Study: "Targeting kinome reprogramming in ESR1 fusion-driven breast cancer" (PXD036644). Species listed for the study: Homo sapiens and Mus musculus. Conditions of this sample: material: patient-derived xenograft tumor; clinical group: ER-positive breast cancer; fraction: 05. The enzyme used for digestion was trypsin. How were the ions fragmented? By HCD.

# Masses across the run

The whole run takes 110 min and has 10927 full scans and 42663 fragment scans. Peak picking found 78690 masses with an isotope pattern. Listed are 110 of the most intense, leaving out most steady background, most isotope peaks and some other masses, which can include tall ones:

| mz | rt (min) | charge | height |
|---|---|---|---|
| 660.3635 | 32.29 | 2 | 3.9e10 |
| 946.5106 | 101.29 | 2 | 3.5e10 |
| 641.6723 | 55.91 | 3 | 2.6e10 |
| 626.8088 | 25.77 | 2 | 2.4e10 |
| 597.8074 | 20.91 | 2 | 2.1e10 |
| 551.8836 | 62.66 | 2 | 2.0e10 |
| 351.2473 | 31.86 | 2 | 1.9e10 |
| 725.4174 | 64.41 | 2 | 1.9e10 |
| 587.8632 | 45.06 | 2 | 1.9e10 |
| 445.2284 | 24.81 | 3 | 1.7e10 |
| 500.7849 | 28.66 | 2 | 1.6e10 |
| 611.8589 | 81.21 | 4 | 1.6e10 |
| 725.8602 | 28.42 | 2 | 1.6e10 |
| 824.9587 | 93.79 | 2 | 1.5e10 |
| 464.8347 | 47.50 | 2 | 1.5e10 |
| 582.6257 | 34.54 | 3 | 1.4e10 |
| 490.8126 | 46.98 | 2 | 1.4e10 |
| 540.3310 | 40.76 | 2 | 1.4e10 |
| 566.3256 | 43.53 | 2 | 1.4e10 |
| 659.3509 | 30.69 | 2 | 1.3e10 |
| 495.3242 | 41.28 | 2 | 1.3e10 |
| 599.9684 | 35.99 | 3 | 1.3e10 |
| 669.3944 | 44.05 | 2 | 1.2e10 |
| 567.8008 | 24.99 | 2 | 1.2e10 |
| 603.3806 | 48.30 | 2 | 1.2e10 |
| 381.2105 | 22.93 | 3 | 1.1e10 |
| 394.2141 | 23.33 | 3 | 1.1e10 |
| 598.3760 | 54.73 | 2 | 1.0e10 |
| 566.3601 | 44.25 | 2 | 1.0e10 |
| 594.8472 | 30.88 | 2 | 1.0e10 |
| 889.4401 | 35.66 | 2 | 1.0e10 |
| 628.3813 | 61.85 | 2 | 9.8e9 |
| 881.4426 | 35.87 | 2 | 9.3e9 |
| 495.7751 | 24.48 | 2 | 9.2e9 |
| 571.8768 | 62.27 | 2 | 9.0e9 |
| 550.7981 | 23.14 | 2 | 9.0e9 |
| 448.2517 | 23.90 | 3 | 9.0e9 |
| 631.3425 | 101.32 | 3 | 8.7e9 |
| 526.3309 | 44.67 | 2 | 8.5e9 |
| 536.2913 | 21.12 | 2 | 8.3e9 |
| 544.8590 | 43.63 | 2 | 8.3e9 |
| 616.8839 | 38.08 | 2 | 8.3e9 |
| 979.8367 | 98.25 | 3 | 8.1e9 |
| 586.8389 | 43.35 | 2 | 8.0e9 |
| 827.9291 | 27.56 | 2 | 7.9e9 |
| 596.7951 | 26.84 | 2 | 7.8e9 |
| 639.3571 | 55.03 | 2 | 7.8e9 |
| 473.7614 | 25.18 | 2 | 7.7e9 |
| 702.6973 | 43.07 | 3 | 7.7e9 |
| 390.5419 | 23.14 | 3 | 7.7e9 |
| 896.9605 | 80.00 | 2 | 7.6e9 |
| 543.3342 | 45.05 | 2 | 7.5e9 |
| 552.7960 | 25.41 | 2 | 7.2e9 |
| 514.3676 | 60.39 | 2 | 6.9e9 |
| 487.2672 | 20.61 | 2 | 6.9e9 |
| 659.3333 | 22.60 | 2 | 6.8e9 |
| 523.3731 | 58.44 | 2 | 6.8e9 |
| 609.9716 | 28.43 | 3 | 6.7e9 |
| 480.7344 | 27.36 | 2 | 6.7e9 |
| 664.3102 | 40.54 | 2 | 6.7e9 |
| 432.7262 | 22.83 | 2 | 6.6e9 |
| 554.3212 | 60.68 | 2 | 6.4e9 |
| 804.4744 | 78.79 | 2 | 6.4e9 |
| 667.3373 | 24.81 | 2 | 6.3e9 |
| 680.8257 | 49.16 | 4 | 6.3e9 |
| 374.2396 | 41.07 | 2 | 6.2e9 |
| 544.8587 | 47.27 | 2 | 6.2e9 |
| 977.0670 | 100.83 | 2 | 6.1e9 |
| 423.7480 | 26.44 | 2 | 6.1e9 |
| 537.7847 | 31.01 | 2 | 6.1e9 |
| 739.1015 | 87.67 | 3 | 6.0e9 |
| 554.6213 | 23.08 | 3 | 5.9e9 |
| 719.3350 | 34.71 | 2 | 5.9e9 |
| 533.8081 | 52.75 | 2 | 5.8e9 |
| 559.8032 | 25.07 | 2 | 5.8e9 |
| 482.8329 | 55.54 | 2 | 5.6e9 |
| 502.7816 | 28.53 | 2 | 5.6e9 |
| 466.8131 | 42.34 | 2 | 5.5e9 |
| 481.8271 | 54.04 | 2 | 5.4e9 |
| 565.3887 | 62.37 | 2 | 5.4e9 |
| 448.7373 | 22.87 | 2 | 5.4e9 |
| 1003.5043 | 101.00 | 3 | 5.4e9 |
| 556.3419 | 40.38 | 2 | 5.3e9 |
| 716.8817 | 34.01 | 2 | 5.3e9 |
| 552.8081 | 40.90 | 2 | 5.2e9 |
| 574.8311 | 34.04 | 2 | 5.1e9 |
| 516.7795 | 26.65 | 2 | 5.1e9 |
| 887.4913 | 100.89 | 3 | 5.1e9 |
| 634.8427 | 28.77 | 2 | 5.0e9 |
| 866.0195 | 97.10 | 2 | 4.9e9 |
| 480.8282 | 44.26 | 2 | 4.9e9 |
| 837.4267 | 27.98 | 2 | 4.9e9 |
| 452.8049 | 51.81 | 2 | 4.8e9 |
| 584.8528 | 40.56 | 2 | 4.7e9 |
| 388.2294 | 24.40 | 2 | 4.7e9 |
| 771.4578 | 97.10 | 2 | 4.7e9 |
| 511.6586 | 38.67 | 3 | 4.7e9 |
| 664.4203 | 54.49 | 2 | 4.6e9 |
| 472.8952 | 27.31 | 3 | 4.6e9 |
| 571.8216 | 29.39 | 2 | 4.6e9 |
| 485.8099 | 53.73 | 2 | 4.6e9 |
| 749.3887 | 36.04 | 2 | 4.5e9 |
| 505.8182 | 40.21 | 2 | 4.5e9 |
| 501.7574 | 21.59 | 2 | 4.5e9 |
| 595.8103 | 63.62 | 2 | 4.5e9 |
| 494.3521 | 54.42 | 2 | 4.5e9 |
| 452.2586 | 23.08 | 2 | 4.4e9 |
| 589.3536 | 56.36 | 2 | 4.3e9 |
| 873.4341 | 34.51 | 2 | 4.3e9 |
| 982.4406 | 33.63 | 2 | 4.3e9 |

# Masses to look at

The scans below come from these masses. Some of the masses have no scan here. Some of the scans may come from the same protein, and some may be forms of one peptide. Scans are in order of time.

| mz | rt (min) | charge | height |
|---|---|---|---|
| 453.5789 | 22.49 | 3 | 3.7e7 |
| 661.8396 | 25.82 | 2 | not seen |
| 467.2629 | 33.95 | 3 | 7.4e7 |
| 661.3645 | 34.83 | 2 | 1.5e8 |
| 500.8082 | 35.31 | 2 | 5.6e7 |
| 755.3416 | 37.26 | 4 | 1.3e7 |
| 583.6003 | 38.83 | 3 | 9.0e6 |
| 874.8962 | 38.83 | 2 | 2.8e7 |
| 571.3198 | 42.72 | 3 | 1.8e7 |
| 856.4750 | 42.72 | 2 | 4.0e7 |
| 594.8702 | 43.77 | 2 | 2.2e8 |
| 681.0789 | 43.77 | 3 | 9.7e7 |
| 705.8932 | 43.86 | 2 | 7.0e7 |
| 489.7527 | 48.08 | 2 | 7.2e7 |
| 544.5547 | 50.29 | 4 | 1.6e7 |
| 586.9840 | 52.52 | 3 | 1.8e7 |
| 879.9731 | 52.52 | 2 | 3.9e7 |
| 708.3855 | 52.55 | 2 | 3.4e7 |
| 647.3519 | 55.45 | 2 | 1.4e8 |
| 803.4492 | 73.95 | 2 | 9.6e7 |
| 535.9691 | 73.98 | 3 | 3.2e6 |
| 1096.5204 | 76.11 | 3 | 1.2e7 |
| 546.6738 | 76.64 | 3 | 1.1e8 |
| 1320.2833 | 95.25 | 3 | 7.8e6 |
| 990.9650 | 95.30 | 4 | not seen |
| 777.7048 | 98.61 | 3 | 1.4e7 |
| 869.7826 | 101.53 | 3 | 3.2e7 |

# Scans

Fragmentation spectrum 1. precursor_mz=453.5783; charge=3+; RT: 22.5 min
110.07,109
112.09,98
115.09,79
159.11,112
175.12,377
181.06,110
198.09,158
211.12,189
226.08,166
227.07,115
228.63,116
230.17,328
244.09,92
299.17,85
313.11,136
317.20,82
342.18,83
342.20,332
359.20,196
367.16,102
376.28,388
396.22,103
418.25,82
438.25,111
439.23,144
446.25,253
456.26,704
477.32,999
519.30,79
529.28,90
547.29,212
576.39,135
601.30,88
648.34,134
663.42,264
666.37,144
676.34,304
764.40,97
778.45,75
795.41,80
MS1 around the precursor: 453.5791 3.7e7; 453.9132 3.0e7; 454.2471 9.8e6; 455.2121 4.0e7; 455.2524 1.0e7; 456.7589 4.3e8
Potential peptides:
#1 (+229.16)-SETEARPPSR (99%)
Fragment matches:
* 456.26 = y4+
* 175.12 = y1+
* 342.20 = y6++
* 230.17 = intact tag
* 676.34 = b4+
* 446.25 = b2+
* 547.29 = b3+
* 359.20 = y3+
* 439.23 = y4-NH3+
* 666.37 = y6-NH3+
* 648.34 = a4+
* 228.63 = y4++
* 438.25 = y4-H2O+
* 112.09 = immonium R-NH3
* 529.28 = b3-H2O+
* 342.18 = y3-NH3+
* 418.25 = a2+
* 317.20 = b1+
* 795.41 = y7-NH3+
* 519.30 = a3+

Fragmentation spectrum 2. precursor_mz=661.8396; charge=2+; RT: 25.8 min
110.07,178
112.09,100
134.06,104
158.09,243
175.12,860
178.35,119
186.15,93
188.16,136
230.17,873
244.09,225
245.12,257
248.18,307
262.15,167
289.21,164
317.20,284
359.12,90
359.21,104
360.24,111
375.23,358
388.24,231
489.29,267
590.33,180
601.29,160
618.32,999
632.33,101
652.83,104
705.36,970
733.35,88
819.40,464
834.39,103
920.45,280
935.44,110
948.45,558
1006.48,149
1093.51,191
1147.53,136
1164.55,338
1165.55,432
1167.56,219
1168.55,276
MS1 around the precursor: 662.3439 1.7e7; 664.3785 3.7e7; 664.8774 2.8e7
Potential peptides:
#1 (+229.16)-SATTDNEISR (99%)
Fragment matches:
* 618.32 = y5+
* 705.36 = b5+
* 230.17 = intact tag
* 175.12 = y1+
* 948.45 = b7+
* 819.40 = b6+
* 375.23 = y3+
* 317.20 = b1+
* 920.45 = a7+
* 489.29 = b3+
* 245.12 = y2-NH3+
* 158.09 = y1-NH3+
* 388.24 = b2+
* 244.09 = internal-NE
* 590.33 = b4+
* 262.15 = y2+
* 289.21 = a1+
* 601.29 = y5-NH3+
* 1006.48 = y9+
* 360.24 = a2+
* 935.44 = y8+
* 652.83 = precursor-H2O++
* 834.39 = y7+
* 112.09 = immonium R-NH3
* 359.12 = internal-DNE
* 733.35 = y6+

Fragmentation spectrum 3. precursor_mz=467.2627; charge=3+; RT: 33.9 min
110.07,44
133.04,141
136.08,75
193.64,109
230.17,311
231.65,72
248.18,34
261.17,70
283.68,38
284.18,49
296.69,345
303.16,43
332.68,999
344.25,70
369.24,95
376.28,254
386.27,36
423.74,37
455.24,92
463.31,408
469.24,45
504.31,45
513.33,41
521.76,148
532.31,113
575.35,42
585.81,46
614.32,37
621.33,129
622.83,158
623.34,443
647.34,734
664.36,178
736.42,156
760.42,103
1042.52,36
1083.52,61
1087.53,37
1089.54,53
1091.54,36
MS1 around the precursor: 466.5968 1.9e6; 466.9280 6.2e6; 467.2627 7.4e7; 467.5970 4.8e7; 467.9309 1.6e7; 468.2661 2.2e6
Potential peptides:
#1 (+229.16)-RYDIC(+57.02)SK(+229.16) (99%)
Fragment matches:
* 332.68 = b3++
* 647.34 = b3-NH3+
* 623.34 = y3+
* 463.31 = y2+
* 230.17 = intact tag
* 376.28 = y1+
* 664.36 = b3+
* 736.42 = y4+
* 133.04 = immonium C(cam)
* 532.31 = b2-NH3+
* 193.64 = b1++
* 760.42 = b4-NH3+
* 136.08 = immonium Y
* 469.24 = b5++
* 386.27 = b1+

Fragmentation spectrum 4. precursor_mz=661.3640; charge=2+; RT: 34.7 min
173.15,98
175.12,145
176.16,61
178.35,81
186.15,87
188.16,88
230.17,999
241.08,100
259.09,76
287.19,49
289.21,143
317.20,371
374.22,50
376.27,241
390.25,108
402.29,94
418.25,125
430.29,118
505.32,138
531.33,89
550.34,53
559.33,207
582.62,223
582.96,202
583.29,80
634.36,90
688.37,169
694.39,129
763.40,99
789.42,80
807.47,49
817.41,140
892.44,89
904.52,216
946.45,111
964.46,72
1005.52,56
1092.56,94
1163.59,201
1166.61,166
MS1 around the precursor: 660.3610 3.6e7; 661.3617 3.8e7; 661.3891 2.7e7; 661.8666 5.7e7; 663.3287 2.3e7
Potential peptides:
#1 (+229.16)-SLEEEEK(+229.16) (50%)
#2 (+229.16)-SIEEEEK(+229.16) (50%)
The I/L forms fit the peaks equally well.
Fragment matches, taking the likeliest candidate:
* 230.17 = intact tag
* 317.20 = b1+
* 376.27 = y1+
* 559.33 = b3+
* 688.37 = b4+
* 289.21 = a1+
* 817.41 = b5+
* 505.32 = y2+
* 430.29 = b2+
* 946.45 = b6+
* 763.40 = y4+
* 402.29 = a2+
* 634.36 = y3+
* 892.44 = y5+
* 531.33 = a3+
* 789.42 = a5+
* 1005.52 = y6+

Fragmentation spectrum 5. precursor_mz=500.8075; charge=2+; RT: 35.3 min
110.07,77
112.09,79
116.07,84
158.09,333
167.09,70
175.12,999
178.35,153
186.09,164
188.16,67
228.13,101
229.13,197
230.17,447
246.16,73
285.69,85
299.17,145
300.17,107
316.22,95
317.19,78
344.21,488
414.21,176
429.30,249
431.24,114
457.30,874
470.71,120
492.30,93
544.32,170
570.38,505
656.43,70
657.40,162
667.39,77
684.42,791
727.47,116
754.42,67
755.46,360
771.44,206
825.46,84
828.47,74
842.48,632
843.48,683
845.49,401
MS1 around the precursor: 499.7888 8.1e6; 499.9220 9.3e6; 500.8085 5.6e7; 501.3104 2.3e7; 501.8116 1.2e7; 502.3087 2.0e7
Potential peptides:
#1 (+229.16)-NIINAAR (99%)
Fragment matches:
* 175.12 = y1+
* 457.30 = b2+
* 684.42 = b4+
* 570.38 = b3+
* 344.21 = b1+
* 230.17 = intact tag
* 755.46 = b5+
* 158.09 = y1-NH3+
* 429.30 = a2+
* 229.13 = y2-NH3+
* 414.21 = y4-NH3+
* 544.32 = y5+
* 186.09 = internal-NA
* 657.40 = y6+
* 299.17 = internal-INA
* 727.47 = a5+
* 431.24 = y4+
* 300.17 = y3-NH3+
* 228.13 = internal-IN
* 316.22 = a1+
* 492.30 = precursor-NH3++
* 112.09 = immonium R-NH3
* 317.19 = y3+
* 667.39 = b4-NH3+
* 246.16 = y2+
* 656.43 = a4+

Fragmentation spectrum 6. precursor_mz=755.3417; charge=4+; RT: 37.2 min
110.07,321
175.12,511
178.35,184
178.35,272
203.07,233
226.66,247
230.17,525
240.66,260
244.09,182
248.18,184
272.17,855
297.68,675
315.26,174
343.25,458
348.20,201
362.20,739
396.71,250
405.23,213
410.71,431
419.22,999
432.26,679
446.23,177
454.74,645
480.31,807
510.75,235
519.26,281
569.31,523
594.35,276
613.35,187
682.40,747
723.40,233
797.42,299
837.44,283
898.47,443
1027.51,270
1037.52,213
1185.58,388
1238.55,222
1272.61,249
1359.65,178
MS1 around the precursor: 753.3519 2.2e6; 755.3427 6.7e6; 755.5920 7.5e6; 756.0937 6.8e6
Potential peptides:
#1 (+229.16)-LHNENAEMDSDSSSSGTETDLHGSLR (99%)
Fragment matches:
* 419.22 = b5++
* 480.31 = b2+
* 682.40 = y6+
* 362.20 = b4++
* 432.26 = y4+
* 297.68 = b3++
* 454.74 = b6++
* 230.17 = intact tag
* 569.31 = y5+
* 175.12 = y1+
* 343.25 = b1+
* 898.47 = y8+
* 410.71 = b5-NH3++
* 1185.58 = y11+
* 110.07 = immonium H
* 797.42 = y7+
* 837.44 = b5+
* 519.26 = b7++
* 594.35 = b3+
* 1027.51 = y9+
* 240.66 = b2++
* 1272.61 = y12+
* 510.75 = b7-NH3++
* 723.40 = b4+
* 203.07 = internal-DS
* 1037.52 = b7+
* 244.09 = internal-NE
* 1359.65 = y13+
* 446.23 = b6-NH3++
* 315.26 = a1+

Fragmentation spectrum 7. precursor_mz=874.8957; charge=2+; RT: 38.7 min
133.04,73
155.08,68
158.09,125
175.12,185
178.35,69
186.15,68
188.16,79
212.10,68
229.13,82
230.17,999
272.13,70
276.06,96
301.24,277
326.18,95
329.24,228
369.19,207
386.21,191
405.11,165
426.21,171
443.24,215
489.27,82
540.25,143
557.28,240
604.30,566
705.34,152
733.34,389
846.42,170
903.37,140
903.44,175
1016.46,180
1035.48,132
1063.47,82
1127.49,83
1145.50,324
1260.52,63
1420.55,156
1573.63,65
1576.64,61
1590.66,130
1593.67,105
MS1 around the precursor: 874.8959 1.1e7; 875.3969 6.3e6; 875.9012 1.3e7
Potential peptides:
#1 (+229.16)-VC(+57.02)DELGC(+57.02)ENGPGGR (99%)
Fragment matches:
* 230.17 = intact tag
* 604.30 = b3+
* 733.34 = b4+
* 1145.50 = y11+
* 301.24 = a1+
* 557.28 = y6+
* 329.24 = b1+
* 443.24 = y5+
* 369.19 = y4-NH3+
* 386.21 = y4+
* 175.12 = y1+
* 1016.46 = y10+
* 903.44 = b6+
* 426.21 = y5-NH3+
* 846.42 = b5+
* 405.11 = internal-C(+57.02)DE
* 1420.55 = y13+
* 705.34 = a4+
* 540.25 = y6-NH3+
* 903.37 = y9+
* 1035.48 = a7+
* 158.09 = y1-NH3+
* 276.06 = internal-C(+57.02)D
* 1127.49 = y11-H2O+
* 1063.47 = b7+
* 489.27 = b2+
* 133.04 = immonium C(cam)
* 272.13 = y3-NH3+
* 155.08 = internal-GP
* 212.10 = internal-GPG
* 1260.52 = y12+

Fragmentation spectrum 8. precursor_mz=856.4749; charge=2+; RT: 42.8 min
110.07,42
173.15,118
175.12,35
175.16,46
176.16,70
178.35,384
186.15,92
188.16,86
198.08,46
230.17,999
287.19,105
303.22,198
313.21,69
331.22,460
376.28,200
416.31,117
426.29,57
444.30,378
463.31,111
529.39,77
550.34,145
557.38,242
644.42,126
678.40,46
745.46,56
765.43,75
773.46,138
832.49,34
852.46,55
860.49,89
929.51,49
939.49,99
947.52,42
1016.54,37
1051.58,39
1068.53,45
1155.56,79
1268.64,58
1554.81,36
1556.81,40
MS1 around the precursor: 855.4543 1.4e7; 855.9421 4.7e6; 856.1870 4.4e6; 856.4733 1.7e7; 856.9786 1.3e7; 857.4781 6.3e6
Potential peptides:
#1 (+229.16)-TLLSESSSQSSK(+229.16) (99%)
Fragment matches:
* 230.17 = intact tag
* 331.22 = b1+
* 444.30 = b2+
* 557.38 = b3+
* 376.28 = y1+
* 303.22 = a1+
* 550.34 = y3+
* 773.46 = b5+
* 644.42 = b4+
* 416.31 = a2+
* 463.31 = y2+
* 939.49 = y7+
* 860.49 = b6+
* 1155.56 = y9+
* 529.39 = a3+
* 765.43 = y5+
* 1268.64 = y10+
* 426.29 = b2-H2O+
* 745.46 = a5+
* 852.46 = y6+
* 929.51 = b7-H2O+
* 678.40 = y4+
* 1068.53 = y8+
* 947.52 = b7+
* 1016.54 = b8-H2O+
* 832.49 = a6+

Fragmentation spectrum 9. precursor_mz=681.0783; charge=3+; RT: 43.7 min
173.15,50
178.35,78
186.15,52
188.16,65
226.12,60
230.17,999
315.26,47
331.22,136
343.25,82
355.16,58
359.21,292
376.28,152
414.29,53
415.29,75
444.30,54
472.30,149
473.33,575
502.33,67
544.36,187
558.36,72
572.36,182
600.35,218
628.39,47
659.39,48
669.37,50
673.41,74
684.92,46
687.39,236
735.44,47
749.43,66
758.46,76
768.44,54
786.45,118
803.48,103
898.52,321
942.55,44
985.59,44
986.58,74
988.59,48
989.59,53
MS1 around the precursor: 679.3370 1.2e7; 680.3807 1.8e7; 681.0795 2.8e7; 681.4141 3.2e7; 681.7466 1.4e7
Potential peptides:
#1 (+229.16)-ELQSVK(+229.16)PQEAPK(+229.16) (99%)
Fragment matches:
* 230.17 = intact tag
* 473.33 = y2+
* 898.52 = y6+
* 359.21 = b1+
* 687.39 = b4+
* 600.35 = b3+
* 544.36 = y3+
* 572.36 = b6++
* 376.28 = y1+
* 472.30 = b2+
* 331.22 = a1+
* 786.45 = b5+
* 758.46 = a5+
* 673.41 = y4+
* 749.43 = b9++
* 226.12 = internal-PQ
* 355.16 = internal-PQE
* 768.44 = b5-H2O+
* 444.30 = a2+
* 669.37 = b4-H2O+
* 659.39 = a4+
* 628.39 = y7++
* 684.92 = b8++

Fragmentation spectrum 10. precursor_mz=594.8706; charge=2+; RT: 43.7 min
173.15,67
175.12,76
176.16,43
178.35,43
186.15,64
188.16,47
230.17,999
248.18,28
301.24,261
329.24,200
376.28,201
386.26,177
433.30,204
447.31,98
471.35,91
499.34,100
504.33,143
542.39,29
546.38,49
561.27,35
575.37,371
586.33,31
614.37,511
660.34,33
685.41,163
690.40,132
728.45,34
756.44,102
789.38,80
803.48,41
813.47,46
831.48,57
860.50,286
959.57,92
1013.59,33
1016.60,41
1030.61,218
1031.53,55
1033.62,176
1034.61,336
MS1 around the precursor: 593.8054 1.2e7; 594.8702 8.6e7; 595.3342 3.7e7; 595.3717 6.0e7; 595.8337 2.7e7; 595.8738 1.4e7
Potential peptides:
#1 (+229.16)-VGLDAAGK(+229.16) (99%)
Fragment matches:
* 230.17 = intact tag
* 614.37 = b4+
* 575.37 = y4+
* 860.50 = y7+
* 301.24 = a1+
* 433.30 = y2+
* 376.28 = y1+
* 329.24 = b1+
* 386.26 = b2+
* 685.41 = b5+
* 504.33 = y3+
* 690.40 = y5+
* 756.44 = b6+
* 499.34 = b3+
* 471.35 = a3+
* 813.47 = b7+
* 803.48 = y6+
* 728.45 = a6+

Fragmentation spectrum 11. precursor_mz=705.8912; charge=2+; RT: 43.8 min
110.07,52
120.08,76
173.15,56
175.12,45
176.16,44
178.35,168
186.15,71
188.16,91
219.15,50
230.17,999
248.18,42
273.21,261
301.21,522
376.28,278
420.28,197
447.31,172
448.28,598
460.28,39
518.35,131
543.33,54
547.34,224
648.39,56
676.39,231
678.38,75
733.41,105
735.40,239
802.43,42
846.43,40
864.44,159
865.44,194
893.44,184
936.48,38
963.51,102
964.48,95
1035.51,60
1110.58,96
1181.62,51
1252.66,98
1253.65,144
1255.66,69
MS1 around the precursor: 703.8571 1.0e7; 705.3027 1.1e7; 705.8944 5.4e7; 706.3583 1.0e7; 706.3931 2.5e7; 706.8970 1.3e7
Potential peptides:
#1 (+229.16)-AFVEGC(+57.02)AAK(+229.16) (99%)
Fragment matches:
* 230.17 = intact tag
* 448.28 = b2+
* 301.21 = b1+
* 376.28 = y1+
* 273.21 = a1+
* 735.40 = y5+
* 676.39 = b4+
* 547.34 = b3+
* 420.28 = a2+
* 865.44 = a6+
* 893.44 = b6+
* 447.31 = y2+
* 864.44 = y6+
* 518.35 = y3+
* 733.41 = b5+
* 963.51 = y7+
* 1110.58 = y8+
* 964.48 = b7+
* 120.08 = immonium F
* 678.38 = y4+
* 1035.51 = b8+
* 648.39 = a4+
* 846.43 = y6-H2O+
* 936.48 = a7+

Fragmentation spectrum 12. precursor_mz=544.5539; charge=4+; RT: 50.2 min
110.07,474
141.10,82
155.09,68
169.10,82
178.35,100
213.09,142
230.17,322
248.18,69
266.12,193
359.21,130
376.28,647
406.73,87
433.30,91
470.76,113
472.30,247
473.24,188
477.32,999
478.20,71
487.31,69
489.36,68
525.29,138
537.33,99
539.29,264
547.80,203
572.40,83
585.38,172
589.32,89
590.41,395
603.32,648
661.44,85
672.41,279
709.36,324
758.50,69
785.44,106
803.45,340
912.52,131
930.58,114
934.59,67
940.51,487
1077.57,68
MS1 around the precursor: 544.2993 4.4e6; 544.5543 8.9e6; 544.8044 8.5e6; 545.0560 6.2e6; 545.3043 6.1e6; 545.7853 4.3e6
Potential peptides:
#1 (+229.16)-ELLSMHHQPDPALTK(+229.16) (99%)
Fragment matches:
* 477.32 = y2+
* 603.32 = b8++
* 376.28 = y1+
* 940.51 = b6+
* 110.07 = immonium H
* 590.41 = y3+
* 803.45 = b5+
* 709.36 = b10++
* 230.17 = intact tag
* 672.41 = b4+
* 539.29 = b7++
* 472.30 = b2+
* 266.12 = internal-HQ
* 473.24 = b10+++
* 585.38 = b3+
* 213.09 = internal-PD
* 912.52 = a6+
* 359.21 = b1+
* 470.76 = b6++
* 785.44 = b5-H2O+
* 661.44 = y4+
* 572.40 = y3-H2O+
* 141.10 = internal-PA-CO
* 169.10 = internal-PA
* 478.20 = internal-HQPD
* 758.50 = y5+
* 1077.57 = b7+

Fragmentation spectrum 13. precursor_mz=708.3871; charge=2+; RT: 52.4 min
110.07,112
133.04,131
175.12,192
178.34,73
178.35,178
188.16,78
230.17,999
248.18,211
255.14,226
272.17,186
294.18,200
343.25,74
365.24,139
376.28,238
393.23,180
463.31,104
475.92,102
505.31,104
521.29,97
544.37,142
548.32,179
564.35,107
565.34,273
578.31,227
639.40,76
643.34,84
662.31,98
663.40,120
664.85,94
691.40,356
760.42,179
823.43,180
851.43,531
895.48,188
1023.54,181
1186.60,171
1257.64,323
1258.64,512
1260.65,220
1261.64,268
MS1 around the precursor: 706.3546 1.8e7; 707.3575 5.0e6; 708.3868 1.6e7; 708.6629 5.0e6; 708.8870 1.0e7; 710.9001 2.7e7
Potential peptides:
#1 (+229.16)-YQGLC(+57.02)PPVPR (99%)
Fragment matches:
* 230.17 = intact tag
* 851.43 = b5+
* 691.40 = b4+
* 565.34 = y5+
* 578.31 = b3+
* 255.14 = y2-NH3+
* 294.18 = internal-PPV
* 175.12 = y1+
* 895.48 = y8+
* 272.17 = y2+
* 1023.54 = y9+
* 393.23 = b1+
* 823.43 = a5+
* 548.32 = y5-NH3+
* 365.24 = a1+
* 133.04 = immonium C(cam)
* 663.40 = a4+
* 521.29 = b2+

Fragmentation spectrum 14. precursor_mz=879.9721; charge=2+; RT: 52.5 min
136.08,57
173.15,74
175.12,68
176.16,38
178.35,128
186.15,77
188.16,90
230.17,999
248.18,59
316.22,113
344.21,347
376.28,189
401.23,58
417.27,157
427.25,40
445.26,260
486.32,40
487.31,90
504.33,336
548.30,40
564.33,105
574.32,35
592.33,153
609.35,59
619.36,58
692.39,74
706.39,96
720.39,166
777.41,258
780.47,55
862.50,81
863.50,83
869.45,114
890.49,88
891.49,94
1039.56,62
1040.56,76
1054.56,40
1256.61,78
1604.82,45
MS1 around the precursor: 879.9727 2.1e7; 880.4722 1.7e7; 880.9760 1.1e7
Potential peptides:
#1 (+229.16)-NTFQGIYSDQK(+229.16) (99%)
Fragment matches:
* 230.17 = intact tag
* 344.21 = b1+
* 504.33 = y2+
* 445.26 = b2+
* 777.41 = b5+
* 376.28 = y1+
* 720.39 = b4+
* 417.27 = a2+
* 592.33 = b3+
* 869.45 = y5+
* 316.22 = a1+
* 564.33 = a3+
* 706.39 = y4+
* 891.49 = b6+ isotope
* 487.31 = y2-NH3+
* 890.49 = b6+
* 863.50 = a6+ isotope
* 862.50 = a6+
* 1040.56 = y7+ isotope
* 692.39 = a4+
* 1039.56 = y7+
* 619.36 = y3+
* 136.08 = immonium Y
* 427.25 = b2-H2O+
* 486.32 = y2-H2O+
* 574.32 = b3-H2O+

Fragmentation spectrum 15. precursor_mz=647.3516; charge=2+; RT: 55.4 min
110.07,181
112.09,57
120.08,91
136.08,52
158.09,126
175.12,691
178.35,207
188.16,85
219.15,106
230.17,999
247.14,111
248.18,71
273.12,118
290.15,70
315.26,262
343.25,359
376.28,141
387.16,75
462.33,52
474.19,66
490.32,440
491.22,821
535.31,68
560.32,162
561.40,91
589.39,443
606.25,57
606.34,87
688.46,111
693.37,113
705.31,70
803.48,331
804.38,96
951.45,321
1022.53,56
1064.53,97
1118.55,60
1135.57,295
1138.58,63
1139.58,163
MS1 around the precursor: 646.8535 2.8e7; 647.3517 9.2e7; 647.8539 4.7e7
Potential peptides:
#1 (+229.16)-IFVVDSNDR (99%)
Fragment matches:
* 230.17 = intact tag
* 491.22 = y4+
* 175.12 = y1+
* 589.39 = b3+
* 490.32 = b2+
* 343.25 = b1+
* 803.48 = b5+
* 951.45 = y8+
* 315.26 = a1+
* 158.09 = y1-NH3+
* 273.12 = y2-NH3+
* 247.14 = internal-FV
* 688.46 = b4+
* 219.15 = internal-FV-CO
* 804.38 = y7+
* 120.08 = immonium F
* 561.40 = a3+
* 387.16 = y3-NH3+
* 705.31 = y6+
* 290.15 = y2+
* 474.19 = y4-NH3+
* 606.25 = y5+
* 112.09 = immonium R-NH3
* 462.33 = a2+

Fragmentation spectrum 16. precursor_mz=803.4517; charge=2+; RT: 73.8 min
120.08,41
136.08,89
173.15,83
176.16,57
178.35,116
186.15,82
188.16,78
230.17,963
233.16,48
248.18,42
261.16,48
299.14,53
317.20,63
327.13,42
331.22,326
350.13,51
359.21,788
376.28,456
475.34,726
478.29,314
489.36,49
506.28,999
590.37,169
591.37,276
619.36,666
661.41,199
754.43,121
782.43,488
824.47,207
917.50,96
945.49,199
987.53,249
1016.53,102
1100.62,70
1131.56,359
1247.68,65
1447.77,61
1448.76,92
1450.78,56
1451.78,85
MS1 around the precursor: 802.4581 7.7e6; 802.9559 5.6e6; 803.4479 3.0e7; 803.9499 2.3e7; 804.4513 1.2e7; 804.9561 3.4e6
Potential peptides:
#1 (+229.16)-EFIYYADVK(+229.16) (99%)
Fragment matches:
* 506.28 = b2+
* 230.17 = intact tag
* 359.21 = b1+
* 475.34 = y2+
* 619.36 = b3+
* 782.43 = b4+
* 376.28 = y1+
* 1131.56 = b7+
* 331.22 = a1+
* 478.29 = a2+
* 591.37 = a3+
* 987.53 = y6+
* 824.47 = y5+
* 945.49 = b5+
* 661.41 = y4+
* 590.37 = y3+
* 754.43 = a4+
* 1016.53 = b6+
* 917.50 = a5+
* 136.08 = immonium Y
* 1100.62 = y7+
* 1247.68 = y8+
* 299.14 = internal-YY-CO
* 350.13 = internal-YAD
* 233.16 = internal-FI-CO
* 261.16 = internal-FI
* 327.13 = internal-YY
* 120.08 = immonium F

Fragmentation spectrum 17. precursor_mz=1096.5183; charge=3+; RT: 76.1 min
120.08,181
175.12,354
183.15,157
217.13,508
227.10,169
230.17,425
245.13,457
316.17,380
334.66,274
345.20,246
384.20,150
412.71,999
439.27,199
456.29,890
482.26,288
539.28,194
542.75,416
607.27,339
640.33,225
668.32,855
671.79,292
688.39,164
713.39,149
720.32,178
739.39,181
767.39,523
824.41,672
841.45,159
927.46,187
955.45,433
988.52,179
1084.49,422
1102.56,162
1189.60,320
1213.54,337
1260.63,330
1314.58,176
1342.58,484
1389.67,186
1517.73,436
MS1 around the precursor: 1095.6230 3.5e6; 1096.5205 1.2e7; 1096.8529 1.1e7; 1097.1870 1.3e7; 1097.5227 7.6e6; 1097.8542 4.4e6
Potential peptides:
#1 (+229.16)-DHGEVGMEEEPFALGAEASNFQQEPIAR (99%)
Fragment matches:
* 412.71 = b6++
* 456.29 = y4+
* 668.32 = b4+
* 824.41 = b6+
* 767.39 = b5+
* 217.13 = internal-PF-CO
* 1342.58 = b10+
* 245.13 = internal-PF
* 1517.73 = y14+
* 955.45 = b7+
* 230.17 = intact tag
* 1084.49 = b8+
* 542.75 = b8++
* 316.17 = internal-PFA
* 175.12 = y1+
* 607.27 = b9++
* 1213.54 = b9+
* 1260.63 = y11+
* 1189.60 = y10+
* 671.79 = b10++
* 482.26 = b2+
* 334.66 = b4++
* 345.20 = b1+
* 640.33 = a4+
* 439.27 = y4-NH3+
* 539.28 = b3+
* 927.46 = a7+
* 1389.67 = y12+
* 739.39 = a5+
* 120.08 = immonium F
* 988.52 = y8+
* 720.32 = b11++
* 1314.58 = a10+
* 227.10 = internal-EP
* 1102.56 = y9+
* 841.45 = y7+
* 384.20 = b5++
* 713.39 = y6+

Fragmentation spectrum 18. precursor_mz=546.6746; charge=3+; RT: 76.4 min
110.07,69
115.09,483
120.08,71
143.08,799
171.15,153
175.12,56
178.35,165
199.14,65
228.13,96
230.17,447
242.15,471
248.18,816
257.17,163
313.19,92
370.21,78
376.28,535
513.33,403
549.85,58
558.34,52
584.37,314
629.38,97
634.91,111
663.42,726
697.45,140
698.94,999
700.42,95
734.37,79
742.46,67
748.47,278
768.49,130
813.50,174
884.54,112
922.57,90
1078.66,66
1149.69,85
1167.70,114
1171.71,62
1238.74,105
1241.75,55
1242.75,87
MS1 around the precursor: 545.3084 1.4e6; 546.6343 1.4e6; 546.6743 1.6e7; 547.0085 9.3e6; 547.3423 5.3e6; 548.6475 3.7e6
Potential peptides: unknown

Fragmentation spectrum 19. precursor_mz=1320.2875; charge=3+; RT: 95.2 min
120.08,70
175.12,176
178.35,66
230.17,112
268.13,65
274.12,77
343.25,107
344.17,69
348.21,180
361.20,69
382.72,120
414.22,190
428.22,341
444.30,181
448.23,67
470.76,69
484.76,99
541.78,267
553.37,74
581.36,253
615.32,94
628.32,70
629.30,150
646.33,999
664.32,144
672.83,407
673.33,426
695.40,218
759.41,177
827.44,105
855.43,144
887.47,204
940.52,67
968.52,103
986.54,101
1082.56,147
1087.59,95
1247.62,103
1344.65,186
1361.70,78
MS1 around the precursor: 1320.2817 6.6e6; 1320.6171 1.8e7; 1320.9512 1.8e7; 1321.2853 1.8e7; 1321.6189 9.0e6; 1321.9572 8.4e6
Potential peptides:
#1 (+229.16)-LTHNC(+57.02)LNFDFIGTSTDESSDDLC(+57.02)TVQIPTSWR (99%)
Fragment matches:
* 646.33 = y5+
* 673.33 = b9++ isotope
* 672.83 = b9++
* 428.22 = b5++
* 541.78 = b7++
* 581.36 = b3+
* 695.40 = b4+
* 887.47 = y7+
* 1344.65 = b9+
* 444.30 = b2+
* 348.21 = b4++
* 759.41 = y6+
* 175.12 = y1+
* 629.30 = y5-NH3+
* 1082.56 = b7+
* 664.32 = b9-NH3++
* 855.43 = b5+
* 230.17 = intact tag
* 343.25 = b1+
* 827.44 = a5+
* 968.52 = b6+
* 1247.62 = y10+
* 986.54 = y8+
* 484.76 = b6++
* 1087.59 = y9+
* 615.32 = b8++
* 274.12 = internal-C(+57.02)L
* 553.37 = a3+
* 120.08 = immonium F
* 628.32 = y5-H2O+
* 344.17 = y2-NH3+
* 361.20 = y2+
* 448.23 = y3+
* 940.52 = a6+

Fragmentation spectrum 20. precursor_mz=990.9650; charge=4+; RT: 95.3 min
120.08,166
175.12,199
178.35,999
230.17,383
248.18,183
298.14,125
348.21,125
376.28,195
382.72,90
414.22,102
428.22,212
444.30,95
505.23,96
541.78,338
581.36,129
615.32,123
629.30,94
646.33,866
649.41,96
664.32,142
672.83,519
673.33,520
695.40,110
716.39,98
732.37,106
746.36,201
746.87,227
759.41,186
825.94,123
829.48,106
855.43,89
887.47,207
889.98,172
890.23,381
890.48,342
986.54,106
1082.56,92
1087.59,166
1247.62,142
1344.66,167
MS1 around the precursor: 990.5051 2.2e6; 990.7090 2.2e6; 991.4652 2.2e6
Potential peptides:
#1 (+229.16)-LTHNC(+57.02)LNFDFIGTSTDESSDDLC(+57.02)TVQIPTSWR isolated at M+2 (90%)
Fragment matches:
* 646.33 = y5+
* 673.33 = b9++ isotope
* 672.83 = b9++
* 230.17 = intact tag
* 541.78 = b7++
* 746.87 = b10++ isotope
* 428.22 = b5++
* 887.47 = y7+
* 746.36 = b10++
* 175.12 = y1+
* 759.41 = y6+
* 1344.66 = b9+
* 120.08 = immonium F
* 1087.59 = y9+
* 664.32 = b9-NH3++
* 1247.62 = y10+
* 581.36 = b3+
* 348.21 = b4++
* 615.32 = b8++
* 695.40 = b4+
* 986.54 = y8+
* 444.30 = b2+
* 629.30 = y5-NH3+
* 1082.56 = b7+
* 855.43 = b5+

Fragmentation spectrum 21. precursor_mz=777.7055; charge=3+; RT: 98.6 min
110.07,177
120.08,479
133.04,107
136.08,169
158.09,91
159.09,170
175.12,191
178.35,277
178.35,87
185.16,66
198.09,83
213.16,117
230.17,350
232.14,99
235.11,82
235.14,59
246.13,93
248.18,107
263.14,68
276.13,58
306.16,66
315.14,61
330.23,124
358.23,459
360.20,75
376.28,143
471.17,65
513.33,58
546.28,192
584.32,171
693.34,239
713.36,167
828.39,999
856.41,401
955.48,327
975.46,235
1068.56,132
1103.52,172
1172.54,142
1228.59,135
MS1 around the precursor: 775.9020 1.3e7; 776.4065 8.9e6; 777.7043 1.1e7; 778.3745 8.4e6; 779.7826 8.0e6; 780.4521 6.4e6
Potential peptides:
#1 (+229.16)-QPEEDFQC(+57.02)IVYFWQGR (99%)
Fragment matches:
* 828.39 = b5+
* 120.08 = immonium F
* 358.23 = b1+
* 856.41 = y6+
* 230.17 = intact tag
* 955.48 = y7+
* 693.34 = y5+
* 975.46 = b6+
* 546.28 = y4+
* 175.12 = y1+
* 1103.52 = b7+
* 584.32 = b3+
* 159.09 = immonium W
* 136.08 = immonium Y
* 713.36 = b4+
* 1228.59 = y9+
* 1068.56 = y8+
* 330.23 = a1+
* 213.16 = internal-IV
* 133.04 = immonium C(cam)
* 232.14 = y2+
* 158.09 = y1-NH3+
* 360.20 = y3+
* 263.14 = internal-VY
* 185.16 = internal-IV-CO
* 471.17 = internal-PEED
* 315.14 = internal-WQ
* 235.14 = internal-VY-CO
* 276.13 = internal-FQ

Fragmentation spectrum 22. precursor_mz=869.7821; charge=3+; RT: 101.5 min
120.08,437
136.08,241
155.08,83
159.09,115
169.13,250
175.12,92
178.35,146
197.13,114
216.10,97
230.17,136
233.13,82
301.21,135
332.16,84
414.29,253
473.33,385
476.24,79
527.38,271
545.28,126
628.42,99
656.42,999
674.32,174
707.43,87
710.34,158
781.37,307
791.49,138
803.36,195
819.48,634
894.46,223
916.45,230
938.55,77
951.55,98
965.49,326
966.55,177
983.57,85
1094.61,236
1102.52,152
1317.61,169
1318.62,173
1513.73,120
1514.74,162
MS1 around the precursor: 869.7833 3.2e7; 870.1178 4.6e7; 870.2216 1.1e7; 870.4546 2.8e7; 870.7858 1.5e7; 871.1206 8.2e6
Potential peptides:
#1 (+229.16)-ALLEYFQPVSQWLEEQNQR (99%)
Fragment matches:
* 656.42 = b4+
* 819.48 = b5+
* 120.08 = immonium F
* 527.38 = b3+
* 414.29 = b2+
* 169.13 = internal-PV-CO
* 136.08 = immonium Y
* 1094.61 = b7+
* 916.45 = y7+
* 803.36 = y6+
* 966.55 = b6+
* 674.32 = y5+
* 1318.62 = y10+ isotope
* 1317.61 = y10+
* 1514.74 = y12+ isotope
* 1102.52 = y8+
* 791.49 = a5+
* 230.17 = intact tag
* 301.21 = b1+
* 545.28 = y4+
* 1513.73 = y12+
* 159.09 = immonium W
* 197.13 = internal-PV
* 628.42 = a4+
* 216.10 = internal-SQ
* 175.12 = y1+
* 938.55 = a6+

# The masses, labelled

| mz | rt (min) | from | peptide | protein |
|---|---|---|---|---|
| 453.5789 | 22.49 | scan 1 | (+229.16)-SETEARPPSR | Synpo (or a close relative) |
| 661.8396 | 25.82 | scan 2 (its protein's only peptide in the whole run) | (+229.16)-SATTDNEISR | VEZT (rests on one peptide) |
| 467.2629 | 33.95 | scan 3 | (+229.16)-RYDIC(+57.02)SK(+229.16) | DTX3L |
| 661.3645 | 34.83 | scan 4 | (+229.16)-SLEEEEK(+229.16) (I or L uncertain) | DHX29 (or a close relative) |
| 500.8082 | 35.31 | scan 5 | (+229.16)-NIINAAR | Synpo (or a close relative) |
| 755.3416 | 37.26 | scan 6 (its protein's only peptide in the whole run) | (+229.16)-LHNENAEMDSDSSSSGTETDLHGSLR | UBE2Z (rests on one peptide) |
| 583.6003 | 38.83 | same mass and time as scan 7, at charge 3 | (+229.16)-VC(+57.02)DELGC(+57.02)ENGPGGR | DHX29 |
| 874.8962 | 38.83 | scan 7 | (+229.16)-VC(+57.02)DELGC(+57.02)ENGPGGR | DHX29 |
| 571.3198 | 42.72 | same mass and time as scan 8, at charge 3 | (+229.16)-TLLSESSSQSSK(+229.16) | USP24 |
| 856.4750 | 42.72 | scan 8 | (+229.16)-TLLSESSSQSSK(+229.16) | USP24 |
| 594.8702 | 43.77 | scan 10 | (+229.16)-VGLDAAGK(+229.16) | ARF1 (or a close relative) |
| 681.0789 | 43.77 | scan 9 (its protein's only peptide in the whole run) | (+229.16)-ELQSVK(+229.16)PQEAPK(+229.16) | GPKOW (rests on one peptide) |
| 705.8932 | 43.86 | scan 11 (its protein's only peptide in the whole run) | (+229.16)-AFVEGC(+57.02)AAK(+229.16) | Ncf2 (rests on one peptide) |
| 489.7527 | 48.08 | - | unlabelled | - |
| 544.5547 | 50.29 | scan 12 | (+229.16)-ELLSMHHQPDPALTK(+229.16) | USP24 |
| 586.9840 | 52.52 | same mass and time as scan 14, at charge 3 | (+229.16)-NTFQGIYSDQK(+229.16) | USP24 |
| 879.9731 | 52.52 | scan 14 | (+229.16)-NTFQGIYSDQK(+229.16) | USP24 |
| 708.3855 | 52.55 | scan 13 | (+229.16)-YQGLC(+57.02)PPVPR | Ace (or a close relative) |
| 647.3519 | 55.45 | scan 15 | (+229.16)-IFVVDSNDR | ARF1 (or a close relative) |
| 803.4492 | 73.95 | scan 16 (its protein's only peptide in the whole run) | (+229.16)-EFIYYADVK(+229.16) | RAB9A (or a close relative) (rests on one peptide) |
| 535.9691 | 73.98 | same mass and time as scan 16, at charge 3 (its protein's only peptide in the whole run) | (+229.16)-EFIYYADVK(+229.16) | RAB9A (or a close relative) (rests on one peptide) |
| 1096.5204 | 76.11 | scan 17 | (+229.16)-DHGEVGMEEEPFALGAEASNFQQEPIAR | Synpo (or a close relative) |
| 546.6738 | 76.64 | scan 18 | unlabelled | - |
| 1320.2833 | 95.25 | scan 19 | (+229.16)-LTHNC(+57.02)LNFDFIGTSTDESSDDLC(+57.02)TVQIPTSWR | XPO7 |
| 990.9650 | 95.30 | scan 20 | (+229.16)-LTHNC(+57.02)LNFDFIGTSTDESSDDLC(+57.02)TVQIPTSWR isolated at M+2 | XPO7 |
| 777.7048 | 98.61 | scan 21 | (+229.16)-QPEEDFQC(+57.02)IVYFWQGR | FLII |
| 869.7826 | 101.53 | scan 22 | (+229.16)-ALLEYFQPVSQWLEEQNQR | Ace |

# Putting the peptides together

- Scans 1, 5 and 17: 3 peptides of Isoform 2 of Synaptopodin (Synpo, Q8CC35-2, Mus musculus). These scans cover residues 402-429, 747-756 and 765-771 of its 901 residues. Each could also come from a close relative.
- Scans 4 and 7: 2 peptides of ATP-dependent RNA helicase DHX29 (DHX29, Q7Z478). These scans cover residues 251-257 and 642-655 of its 1369 residues. 1 of the peptides could also come from a close relative.
- Scans 8, 12 and 14: 3 peptides of Ubiquitin carboxyl-terminal hydrolase 24 (USP24, Q9UPU5). These scans cover residues 1129-1140, 1658-1672 and 1800-1810 of its 2620 residues.
- Scans 10 and 15: 2 peptides of ADP-ribosylation factor 1 (ARF1, P84077). These scans cover residues 23-30 and 89-97 of its 181 residues. Each could also come from a close relative.
- Scans 13 and 22: 2 peptides of Angiotensin-converting enzyme (Ace, P09470, Mus musculus). These scans cover residues 603-621 and 1102-1111 of its 1312 residues. 1 of the peptides could also come from a close relative.